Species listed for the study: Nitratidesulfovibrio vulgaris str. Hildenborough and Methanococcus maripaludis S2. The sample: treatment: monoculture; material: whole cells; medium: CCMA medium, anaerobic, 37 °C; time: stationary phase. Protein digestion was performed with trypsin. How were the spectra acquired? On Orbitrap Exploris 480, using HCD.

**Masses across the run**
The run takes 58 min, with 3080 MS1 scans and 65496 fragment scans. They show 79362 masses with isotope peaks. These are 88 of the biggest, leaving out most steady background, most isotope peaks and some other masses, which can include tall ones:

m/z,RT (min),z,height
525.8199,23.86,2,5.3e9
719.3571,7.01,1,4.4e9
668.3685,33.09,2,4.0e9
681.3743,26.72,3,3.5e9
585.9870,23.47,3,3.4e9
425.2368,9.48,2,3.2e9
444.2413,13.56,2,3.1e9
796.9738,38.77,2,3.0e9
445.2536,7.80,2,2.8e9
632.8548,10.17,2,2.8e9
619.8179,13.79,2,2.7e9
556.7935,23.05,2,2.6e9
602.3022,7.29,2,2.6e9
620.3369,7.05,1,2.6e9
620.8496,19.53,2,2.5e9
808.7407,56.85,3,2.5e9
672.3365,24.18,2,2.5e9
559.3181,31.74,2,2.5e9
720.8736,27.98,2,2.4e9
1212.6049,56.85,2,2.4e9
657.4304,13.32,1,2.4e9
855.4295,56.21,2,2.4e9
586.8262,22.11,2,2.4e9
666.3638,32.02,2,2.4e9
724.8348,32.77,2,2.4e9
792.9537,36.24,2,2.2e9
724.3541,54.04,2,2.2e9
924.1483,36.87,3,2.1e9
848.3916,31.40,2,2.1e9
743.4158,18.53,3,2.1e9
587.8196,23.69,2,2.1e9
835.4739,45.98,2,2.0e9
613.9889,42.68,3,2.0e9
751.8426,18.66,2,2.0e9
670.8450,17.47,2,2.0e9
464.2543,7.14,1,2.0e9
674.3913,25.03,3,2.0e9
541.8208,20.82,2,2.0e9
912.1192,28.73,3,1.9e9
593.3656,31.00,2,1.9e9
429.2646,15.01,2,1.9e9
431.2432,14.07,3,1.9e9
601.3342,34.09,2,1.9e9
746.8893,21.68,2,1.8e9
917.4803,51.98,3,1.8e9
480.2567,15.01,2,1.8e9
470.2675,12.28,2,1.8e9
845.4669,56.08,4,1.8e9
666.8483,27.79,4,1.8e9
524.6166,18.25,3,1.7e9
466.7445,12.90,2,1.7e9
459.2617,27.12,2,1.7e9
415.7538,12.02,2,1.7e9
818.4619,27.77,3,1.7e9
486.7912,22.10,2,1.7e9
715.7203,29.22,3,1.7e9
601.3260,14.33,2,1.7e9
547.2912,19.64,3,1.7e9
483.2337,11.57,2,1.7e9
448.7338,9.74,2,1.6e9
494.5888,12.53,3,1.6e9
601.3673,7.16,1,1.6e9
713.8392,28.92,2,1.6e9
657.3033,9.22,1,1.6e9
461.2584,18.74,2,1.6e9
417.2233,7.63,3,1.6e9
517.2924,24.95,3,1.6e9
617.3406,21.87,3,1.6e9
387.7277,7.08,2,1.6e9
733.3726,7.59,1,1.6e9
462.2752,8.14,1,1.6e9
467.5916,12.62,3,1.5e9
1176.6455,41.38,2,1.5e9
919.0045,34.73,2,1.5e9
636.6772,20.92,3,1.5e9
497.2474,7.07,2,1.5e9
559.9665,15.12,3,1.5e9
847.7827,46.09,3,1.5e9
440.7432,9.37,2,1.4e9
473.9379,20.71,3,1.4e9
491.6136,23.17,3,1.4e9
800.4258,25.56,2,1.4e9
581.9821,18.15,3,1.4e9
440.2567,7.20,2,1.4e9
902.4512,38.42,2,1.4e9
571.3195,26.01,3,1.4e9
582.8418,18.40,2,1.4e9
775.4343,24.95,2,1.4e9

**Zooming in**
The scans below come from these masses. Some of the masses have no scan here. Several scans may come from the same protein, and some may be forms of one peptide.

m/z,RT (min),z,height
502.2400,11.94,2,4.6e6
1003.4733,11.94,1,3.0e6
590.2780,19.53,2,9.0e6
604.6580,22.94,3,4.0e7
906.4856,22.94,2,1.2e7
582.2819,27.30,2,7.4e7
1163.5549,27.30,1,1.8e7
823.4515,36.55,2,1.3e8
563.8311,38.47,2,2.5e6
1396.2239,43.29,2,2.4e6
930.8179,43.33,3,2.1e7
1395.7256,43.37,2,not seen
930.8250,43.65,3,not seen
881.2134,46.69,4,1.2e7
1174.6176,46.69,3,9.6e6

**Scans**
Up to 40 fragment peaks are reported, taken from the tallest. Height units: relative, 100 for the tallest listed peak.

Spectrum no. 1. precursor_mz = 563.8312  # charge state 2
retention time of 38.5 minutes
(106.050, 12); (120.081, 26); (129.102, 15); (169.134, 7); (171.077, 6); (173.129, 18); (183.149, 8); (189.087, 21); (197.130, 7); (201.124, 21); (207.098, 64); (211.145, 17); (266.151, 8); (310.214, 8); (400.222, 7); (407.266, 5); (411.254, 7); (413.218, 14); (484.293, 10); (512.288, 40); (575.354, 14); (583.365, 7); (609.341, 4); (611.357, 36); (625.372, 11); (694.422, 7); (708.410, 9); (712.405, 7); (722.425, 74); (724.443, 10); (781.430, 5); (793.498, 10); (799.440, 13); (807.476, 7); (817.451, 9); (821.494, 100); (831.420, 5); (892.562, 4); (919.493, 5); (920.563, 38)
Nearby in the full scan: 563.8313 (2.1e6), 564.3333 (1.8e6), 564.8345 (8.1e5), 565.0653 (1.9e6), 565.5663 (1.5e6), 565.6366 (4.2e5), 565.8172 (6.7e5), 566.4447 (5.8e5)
Assigned peaks: 106.050 y1; 207.098 y2; 817.451 y8; 211.145 b2; 310.214 b3; 407.266 b4; 575.354 b6; 722.425 b7; 821.494 b8; 920.563 b9; 189.087 y2-H2O; 799.440 y8-H2O; 183.149 a2; 793.498 a8; 892.562 a9; 169.134 int. PV-CO; 173.129 int. VT-CO; 197.130 int. PV; 201.124 int. VT; 266.151 int. PPA; 413.218 int. PPAF; 512.288 int. PPAFV; 609.341 int. PVPPAF; 611.357 int. PPAFVV; 120.081 imm(F)
Peptide: LPVPPAFVVTS
Conf.: near certain
Protein: Phosphoenolpyruvate synthase (ppsA, Q6LY97)

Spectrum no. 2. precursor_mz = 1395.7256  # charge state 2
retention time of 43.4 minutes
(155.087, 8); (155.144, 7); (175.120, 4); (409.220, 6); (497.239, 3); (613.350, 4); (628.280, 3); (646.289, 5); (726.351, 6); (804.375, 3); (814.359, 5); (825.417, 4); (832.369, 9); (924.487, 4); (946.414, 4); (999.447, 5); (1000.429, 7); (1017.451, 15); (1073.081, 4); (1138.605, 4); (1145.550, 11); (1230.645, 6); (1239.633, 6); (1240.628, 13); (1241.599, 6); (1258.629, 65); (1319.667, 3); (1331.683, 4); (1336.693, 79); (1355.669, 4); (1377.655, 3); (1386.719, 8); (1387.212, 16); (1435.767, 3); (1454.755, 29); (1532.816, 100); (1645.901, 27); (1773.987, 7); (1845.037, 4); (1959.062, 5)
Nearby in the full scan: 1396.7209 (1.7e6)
Assigned peaks: 175.120 y1; 409.220 y3; 726.351 y6; 825.417 y7; 924.487 y8; 1239.633 y11; 1336.693 y12; 1435.767 y13; 1532.816 y14; 1645.901 y15; 1773.987 y16; 1845.037 y17; 1959.062 y18; 1073.081 y19++; 1138.605 y20++; 1331.683 y24++; 646.289 b7; 832.369 b8; 946.414 b9; 1017.451 b10; 1145.550 b11; 1258.629 b12; 1355.669 b13; 1454.755 b14; 1319.667 y12-NH3; 497.239 b6-H2O; 628.280 b7-H2O; 814.359 b8-H2O; 999.447 b10-H2O; 1000.429 b10-NH3; 1240.628 b12-H2O; 1241.599 b12-NH3; 804.375 a8; 1386.719 prec-H2O++; 1387.212 prec-NH3++
Peptide: GASLGEMWNAKLPVPPAFVVTSEAYR
Conf.: near certain
Protein: Phosphoenolpyruvate synthase (ppsA, Q6LY97)

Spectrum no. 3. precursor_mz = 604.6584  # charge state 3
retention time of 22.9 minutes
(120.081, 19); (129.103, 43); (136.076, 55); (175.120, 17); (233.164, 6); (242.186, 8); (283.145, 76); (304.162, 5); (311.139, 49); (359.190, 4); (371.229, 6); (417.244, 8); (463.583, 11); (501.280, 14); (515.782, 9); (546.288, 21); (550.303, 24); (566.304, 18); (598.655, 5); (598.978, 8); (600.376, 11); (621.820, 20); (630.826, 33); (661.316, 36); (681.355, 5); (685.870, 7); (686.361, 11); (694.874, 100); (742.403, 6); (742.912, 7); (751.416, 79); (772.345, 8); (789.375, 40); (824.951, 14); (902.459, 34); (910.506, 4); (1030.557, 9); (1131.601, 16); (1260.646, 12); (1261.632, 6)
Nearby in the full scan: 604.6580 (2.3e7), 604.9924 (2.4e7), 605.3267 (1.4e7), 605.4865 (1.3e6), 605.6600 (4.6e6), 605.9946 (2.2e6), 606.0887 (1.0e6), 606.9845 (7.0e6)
Assigned peaks: 175.120 y1; 304.162 y2; 417.244 y3; 546.288 y4; 661.316 y5; 789.375 y6; 902.459 y7; 1030.557 y8; 515.782 y8++; 1131.601 y9; 566.304 y9++; 1260.646 y10; 630.826 y10++; 694.874 y11++; 463.583 y11+++; 751.416 y12++; 501.280 y12+++; 824.951 y13++; 550.303 y13+++; 311.139 b2; 681.355 b5; 910.506 b7; 772.345 y6-NH3; 621.820 y10-H2O++; 685.870 y11-H2O++; 686.361 y11-NH3++; 283.145 a2; 598.655 prec-H2O+++; 598.978 prec-NH3+++; 242.186 int. IK; 359.190 int. KET; 371.229 int. IKE; 120.081 imm(F); 136.076 imm(Y)
Peptide: YFIKETKLQDEIER
Conf.: near certain
Protein: Phosphoenolpyruvate synthase (ppsA, Q6LY97)

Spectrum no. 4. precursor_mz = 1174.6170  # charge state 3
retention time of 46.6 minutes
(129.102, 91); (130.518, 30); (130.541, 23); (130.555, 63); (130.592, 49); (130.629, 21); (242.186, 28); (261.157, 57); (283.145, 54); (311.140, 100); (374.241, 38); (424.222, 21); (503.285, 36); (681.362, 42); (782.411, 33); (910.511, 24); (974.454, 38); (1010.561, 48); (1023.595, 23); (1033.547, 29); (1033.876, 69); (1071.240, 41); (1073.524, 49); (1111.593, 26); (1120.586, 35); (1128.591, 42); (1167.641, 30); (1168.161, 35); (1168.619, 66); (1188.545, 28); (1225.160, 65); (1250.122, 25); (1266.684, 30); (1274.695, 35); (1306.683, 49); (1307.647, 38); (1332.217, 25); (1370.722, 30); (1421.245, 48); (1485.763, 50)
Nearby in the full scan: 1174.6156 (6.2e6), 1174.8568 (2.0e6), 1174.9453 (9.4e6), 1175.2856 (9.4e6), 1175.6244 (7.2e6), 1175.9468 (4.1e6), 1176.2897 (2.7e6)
Against scan 3, this peptide measures about 1709.88 Da heavier. Shared peaks include scan 3's b2, b5 and b7. Moved by the same mass, divided by the ion's charge: scan 3's y8++ to 1370.722 (y23++ here), y9++ to 1421.245 (y24++ here), y10++ to 1485.763 (y25++ here), y11+++ to 1033.547 (y26+++ here), y12+++ to 1071.240 (y27+++ here).
Assigned peaks: 261.157 y2; 374.241 y3; 503.285 y4; 974.454 y8; 1073.524 y9; 1188.545 y10; 1128.591 y19++; 1250.122 y21++; 1306.683 y22++; 1370.722 y23++; 1421.245 y24++; 1485.763 y25++; 1033.547 y26+++; 1071.240 y27+++; 311.140 b2; 424.222 b3; 681.362 b5; 782.411 b6; 910.511 b7; 1023.595 b8; 1266.684 b10; 1010.561 b16++; 1167.641 b19++; 1225.160 b20++; 1274.695 b21++; 129.102 y1-H2O; 283.145 a2; 1168.619 prec-H2O+++; 242.186 int. IK; 1033.876 y26+++ isotope
Peptide: YFIKETKLQDEIERILSNIDVNNNEELNK
Conf.: near certain
Protein: Phosphoenolpyruvate synthase (ppsA, Q6LY97)

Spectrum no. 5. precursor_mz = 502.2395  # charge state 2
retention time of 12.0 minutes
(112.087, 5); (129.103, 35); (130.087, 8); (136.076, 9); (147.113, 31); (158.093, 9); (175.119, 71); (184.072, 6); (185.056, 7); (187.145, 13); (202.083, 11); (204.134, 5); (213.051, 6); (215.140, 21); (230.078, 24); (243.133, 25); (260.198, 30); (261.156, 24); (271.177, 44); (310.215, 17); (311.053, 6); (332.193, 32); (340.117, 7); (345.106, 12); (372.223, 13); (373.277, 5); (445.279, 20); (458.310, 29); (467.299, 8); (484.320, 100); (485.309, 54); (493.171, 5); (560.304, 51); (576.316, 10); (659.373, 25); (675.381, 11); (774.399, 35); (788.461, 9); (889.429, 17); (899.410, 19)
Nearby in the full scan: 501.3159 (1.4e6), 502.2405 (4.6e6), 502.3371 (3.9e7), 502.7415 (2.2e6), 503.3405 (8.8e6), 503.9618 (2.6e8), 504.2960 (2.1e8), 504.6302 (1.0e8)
Assigned peaks: 147.113 y1; 204.134 y2; 261.156 y3; 332.193 y4; 445.279 y5; 560.304 y6; 659.373 y7; 774.399 y8; 889.429 y9; 230.078 b2; 345.106 b3; 129.103 y1-H2O; 130.087 y1-NH3; 213.051 b2-NH3; 202.083 a2
Peptide: NDDVDIAGGK
Conf.: near certain
Protein: Phosphoenolpyruvate synthase (ppsA, Q6LY97)

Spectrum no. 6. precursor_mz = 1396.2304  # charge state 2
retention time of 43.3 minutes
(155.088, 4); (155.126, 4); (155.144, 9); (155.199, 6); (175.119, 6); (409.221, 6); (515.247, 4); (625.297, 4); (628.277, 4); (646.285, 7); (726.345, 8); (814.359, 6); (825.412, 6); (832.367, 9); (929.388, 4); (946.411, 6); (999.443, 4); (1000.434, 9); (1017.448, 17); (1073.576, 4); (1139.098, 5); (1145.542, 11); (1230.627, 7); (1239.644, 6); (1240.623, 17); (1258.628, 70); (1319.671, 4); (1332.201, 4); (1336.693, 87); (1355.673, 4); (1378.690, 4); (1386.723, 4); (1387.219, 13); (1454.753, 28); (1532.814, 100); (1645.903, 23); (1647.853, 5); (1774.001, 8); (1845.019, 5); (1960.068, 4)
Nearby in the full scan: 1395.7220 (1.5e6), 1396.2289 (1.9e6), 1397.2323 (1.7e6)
Assigned peaks: 175.119 y1; 409.221 y3; 625.297 y5; 726.345 y6; 825.412 y7; 1239.644 y11; 1336.693 y12; 1532.814 y14; 1645.903 y15; 1774.001 y16; 1845.019 y17; 515.247 b6; 646.285 b7; 832.367 b8; 946.411 b9; 1017.448 b10; 1145.542 b11; 1258.628 b12; 1355.673 b13; 1454.753 b14; 1319.671 y12-NH3; 628.277 b7-H2O; 814.359 b8-H2O; 929.388 b9-NH3; 999.443 b10-H2O; 1000.434 b10-NH3; 1240.623 b12-H2O; 1230.627 a12; 1386.723 prec-H2O++; 1387.219 prec-NH3++
Peptide: GASLGEMWNAKLPVPPAFVVTSEAYR selected as M+1
Conf.: near certain
Protein: Phosphoenolpyruvate synthase (ppsA, Q6LY97)

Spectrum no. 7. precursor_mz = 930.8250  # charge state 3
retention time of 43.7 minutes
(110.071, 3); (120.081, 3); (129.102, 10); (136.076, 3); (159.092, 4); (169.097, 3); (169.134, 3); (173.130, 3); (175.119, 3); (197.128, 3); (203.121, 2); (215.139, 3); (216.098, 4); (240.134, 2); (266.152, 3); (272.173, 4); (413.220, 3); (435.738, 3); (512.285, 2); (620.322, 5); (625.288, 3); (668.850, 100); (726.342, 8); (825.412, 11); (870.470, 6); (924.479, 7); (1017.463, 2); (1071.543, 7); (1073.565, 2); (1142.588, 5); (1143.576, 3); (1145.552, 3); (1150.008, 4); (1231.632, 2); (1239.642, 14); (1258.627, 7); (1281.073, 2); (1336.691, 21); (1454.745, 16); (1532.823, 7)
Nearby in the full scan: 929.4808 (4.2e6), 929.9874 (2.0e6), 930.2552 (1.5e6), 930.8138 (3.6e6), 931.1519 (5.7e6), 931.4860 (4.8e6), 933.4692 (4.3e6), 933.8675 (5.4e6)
Same neutral mass as scan 2, in a different charge state and at about the same time. The peaks in common include that scan's b14, y1, y6, y7, y8, y11, y12 and y14.
Assigned peaks: 175.119 y1; 625.288 y5; 726.342 y6; 825.412 y7; 924.479 y8; 1071.543 y9; 1142.588 y10; 1239.642 y11; 620.322 y11++; 1336.691 y12; 668.850 y12++; 1532.823 y14; 1231.632 y22++; 216.098 b3; 1145.552 b11; 1258.627 b12; 1454.745 b14; 169.097 int. PA; 169.134 int. PV-CO; 197.128 int. PV; 266.152 int. PPA; 413.220 int. PPAF; 512.285 int. PPAFV; 120.081 imm(F); 136.076 imm(Y); 159.092 imm(W)
Peptide: GASLGEMWNAKLPVPPAFVVTSEAYR
Conf.: very likely
Protein: Phosphoenolpyruvate synthase (ppsA, Q6LY97)

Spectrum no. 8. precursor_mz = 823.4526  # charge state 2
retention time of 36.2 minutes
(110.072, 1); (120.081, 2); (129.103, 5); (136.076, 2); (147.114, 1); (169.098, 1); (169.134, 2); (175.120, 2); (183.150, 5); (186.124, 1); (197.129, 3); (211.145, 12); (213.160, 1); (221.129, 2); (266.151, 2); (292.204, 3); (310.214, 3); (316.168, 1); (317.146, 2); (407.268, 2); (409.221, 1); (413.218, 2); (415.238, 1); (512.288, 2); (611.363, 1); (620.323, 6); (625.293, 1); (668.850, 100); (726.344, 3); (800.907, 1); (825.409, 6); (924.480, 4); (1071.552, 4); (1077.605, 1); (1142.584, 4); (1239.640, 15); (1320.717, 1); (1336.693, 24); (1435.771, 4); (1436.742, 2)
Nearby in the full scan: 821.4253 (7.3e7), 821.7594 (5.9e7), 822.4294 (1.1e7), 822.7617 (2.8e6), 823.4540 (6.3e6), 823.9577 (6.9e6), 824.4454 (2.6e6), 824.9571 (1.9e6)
Compared with scan 1, this peptide measures about 519.24 Da heavier. Shared peaks include scan 1's b2, b3 and b4. Moved by the same mass: scan 1's y1 to 625.293 (y5 here), y2 to 726.344 (y6 here), y8 to 1336.693 (y12 here).
Assigned peaks: 175.120 y1; 409.221 y3; 625.293 y5; 726.344 y6; 825.409 y7; 924.480 y8; 1071.552 y9; 1142.584 y10; 1239.640 y11; 620.323 y11++; 1336.693 y12; 668.850 y12++; 1435.771 y13; 211.145 b2; 310.214 b3; 407.268 b4; 292.204 b3-H2O; 183.150 a2; 169.098 int. PA; 169.134 int. PV-CO; 197.129 int. PV; 266.151 int. PPA; 316.168 int. PAF; 413.218 int. PPAF; 415.238 int. PAFV; 512.288 int. PPAFV; 120.081 imm(F); 136.076 imm(Y)
Peptide: LPVPPAFVVTSEAYR
Conf.: near certain
Protein: Phosphoenolpyruvate synthase (ppsA, Q6LY97)

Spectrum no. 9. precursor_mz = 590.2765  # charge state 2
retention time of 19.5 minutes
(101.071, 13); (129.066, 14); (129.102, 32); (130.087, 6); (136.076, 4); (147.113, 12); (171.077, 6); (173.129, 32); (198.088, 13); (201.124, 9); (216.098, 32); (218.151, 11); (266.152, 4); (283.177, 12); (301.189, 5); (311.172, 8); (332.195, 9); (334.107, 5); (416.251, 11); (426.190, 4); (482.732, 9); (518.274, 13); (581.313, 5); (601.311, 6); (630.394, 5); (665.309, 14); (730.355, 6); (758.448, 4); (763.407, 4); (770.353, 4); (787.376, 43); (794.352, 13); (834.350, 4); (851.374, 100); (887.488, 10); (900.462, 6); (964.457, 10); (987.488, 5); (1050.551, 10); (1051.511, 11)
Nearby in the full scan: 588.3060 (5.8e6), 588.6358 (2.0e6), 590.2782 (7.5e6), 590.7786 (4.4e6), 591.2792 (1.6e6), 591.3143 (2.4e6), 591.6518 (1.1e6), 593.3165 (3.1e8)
Assigned peaks: 147.113 y1; 218.151 y2; 332.195 y3; 518.274 y4; 665.309 y5; 794.352 y6; 851.374 y7; 426.190 y7++; 964.457 y8; 482.732 y8++; 129.066 b2; 216.098 b3; 129.102 y1-H2O; 130.087 y1-NH3; 201.124 y2-NH3; 601.311 y5-CH4SO; 730.355 y6-CH4SO; 787.376 y7-CH4SO; 834.350 y7-NH3; 900.462 y8-CH4SO; 987.488 y9-CH4SO; 198.088 b3-H2O; 311.172 b4-H2O; 101.071 a2; 334.107 int. GEM(ox)
Peptide: GASLGEM(ox)WNAK
Conf.: near certain
Protein: Phosphoenolpyruvate synthase (ppsA, Q6LY97)

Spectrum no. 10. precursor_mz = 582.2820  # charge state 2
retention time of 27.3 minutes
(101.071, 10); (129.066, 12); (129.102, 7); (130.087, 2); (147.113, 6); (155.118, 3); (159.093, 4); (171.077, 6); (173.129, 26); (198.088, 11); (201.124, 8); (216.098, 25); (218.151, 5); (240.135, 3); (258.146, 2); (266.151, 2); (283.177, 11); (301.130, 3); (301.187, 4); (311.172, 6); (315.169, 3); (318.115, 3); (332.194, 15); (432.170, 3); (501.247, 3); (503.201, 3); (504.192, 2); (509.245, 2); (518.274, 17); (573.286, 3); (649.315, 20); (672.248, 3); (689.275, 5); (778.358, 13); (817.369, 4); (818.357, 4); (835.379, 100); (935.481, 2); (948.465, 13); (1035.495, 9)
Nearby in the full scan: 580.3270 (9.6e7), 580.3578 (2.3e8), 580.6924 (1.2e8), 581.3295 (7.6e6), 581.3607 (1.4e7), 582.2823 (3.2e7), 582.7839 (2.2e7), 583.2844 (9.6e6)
Against scan 9, the neutral mass is about 15.99 Da lighter. Recurring here: scan 9's b2, b3, y1, y2, y3 and y4. Moved by the same mass: scan 9's y5 to 649.315, y6 to 778.358, y7 to 835.379, y8 to 948.465.
Assigned peaks: 147.113 y1; 218.151 y2; 332.194 y3; 518.274 y4; 649.315 y5; 778.358 y6; 835.379 y7; 948.465 y8; 1035.495 y9; 129.066 b2; 216.098 b3; 129.102 y1-H2O; 130.087 y1-NH3; 201.124 y2-NH3; 315.169 y3-NH3; 501.247 y4-NH3; 817.369 y7-H2O; 818.357 y7-NH3; 509.245 y9-H2O++; 198.088 b3-H2O; 311.172 b4-H2O; 101.071 a2; 240.135 int. SLG-H2O; 258.146 int. SLG; 301.130 int. WN; 318.115 int. GEM; 432.170 int. MWN; 504.192 int. GEMW; 159.093 imm(W)
Peptide: GASLGEMWNAK
Conf.: near certain
Protein: Phosphoenolpyruvate synthase (ppsA, Q6LY97)

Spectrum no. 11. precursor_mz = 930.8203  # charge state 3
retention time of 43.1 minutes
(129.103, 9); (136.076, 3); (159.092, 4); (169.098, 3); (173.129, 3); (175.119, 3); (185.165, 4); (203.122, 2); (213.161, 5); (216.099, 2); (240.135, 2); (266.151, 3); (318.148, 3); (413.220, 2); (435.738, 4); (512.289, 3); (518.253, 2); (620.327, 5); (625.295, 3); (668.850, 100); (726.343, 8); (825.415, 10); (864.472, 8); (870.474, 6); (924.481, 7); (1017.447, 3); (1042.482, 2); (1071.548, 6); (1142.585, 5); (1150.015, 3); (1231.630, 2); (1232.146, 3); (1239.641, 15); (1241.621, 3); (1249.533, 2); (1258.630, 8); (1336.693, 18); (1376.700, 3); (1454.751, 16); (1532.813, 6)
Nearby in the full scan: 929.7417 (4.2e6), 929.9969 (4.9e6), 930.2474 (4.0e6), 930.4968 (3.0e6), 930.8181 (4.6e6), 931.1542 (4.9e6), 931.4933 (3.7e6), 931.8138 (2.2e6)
Same neutral mass as scan 2, in a different charge state and at about the same time. Shared peaks include scan 2's b14, y1, y6, y7, y8, y11, y12 and y14.
Assigned peaks: 175.119 y1; 625.295 y5; 726.343 y6; 825.415 y7; 924.481 y8; 1071.548 y9; 1142.585 y10; 1239.641 y11; 620.327 y11++; 1336.693 y12; 668.850 y12++; 1532.813 y14; 1231.630 y22++; 216.099 b3; 1017.447 b10; 1258.630 b12; 1454.751 b14; 169.098 int. PA; 266.151 int. PPA; 413.220 int. PPAF; 512.289 int. PPAFV; 136.076 imm(Y); 159.092 imm(W)
Peptide: GASLGEMWNAKLPVPPAFVVTSEAYR
Conf.: near certain
Protein: Phosphoenolpyruvate synthase (ppsA, Q6LY97)

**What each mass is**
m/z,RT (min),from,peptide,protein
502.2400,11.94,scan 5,NDDVDIAGGK,ppsA
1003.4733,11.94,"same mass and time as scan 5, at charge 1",NDDVDIAGGK,ppsA
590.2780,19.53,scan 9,GASLGEM(ox)WNAK,ppsA
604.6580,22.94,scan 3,YFIKETKLQDEIER,ppsA
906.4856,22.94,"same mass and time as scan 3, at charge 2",YFIKETKLQDEIER,ppsA
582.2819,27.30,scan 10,GASLGEMWNAK,ppsA
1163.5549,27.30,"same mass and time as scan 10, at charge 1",GASLGEMWNAK,ppsA
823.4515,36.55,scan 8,LPVPPAFVVTSEAYR,ppsA
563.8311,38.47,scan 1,LPVPPAFVVTS,ppsA
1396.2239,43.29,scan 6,GASLGEMWNAKLPVPPAFVVTSEAYR selected as M+1,ppsA
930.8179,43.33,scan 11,GASLGEMWNAKLPVPPAFVVTSEAYR,ppsA
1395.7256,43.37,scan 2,GASLGEMWNAKLPVPPAFVVTSEAYR,ppsA
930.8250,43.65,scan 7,GASLGEMWNAKLPVPPAFVVTSEAYR,ppsA
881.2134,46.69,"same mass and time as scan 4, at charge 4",YFIKETKLQDEIERILSNIDVNNNEELNK,ppsA
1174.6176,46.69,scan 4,YFIKETKLQDEIERILSNIDVNNNEELNK,ppsA

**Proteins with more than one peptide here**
- Scans 1, 2, 3, 4, 5, 6, 7, 8, 9, 10 and 11: 7 peptides of Phosphoenolpyruvate synthase (ppsA, Q6LY97). These scans cover residues 12-76 of its 758 residues.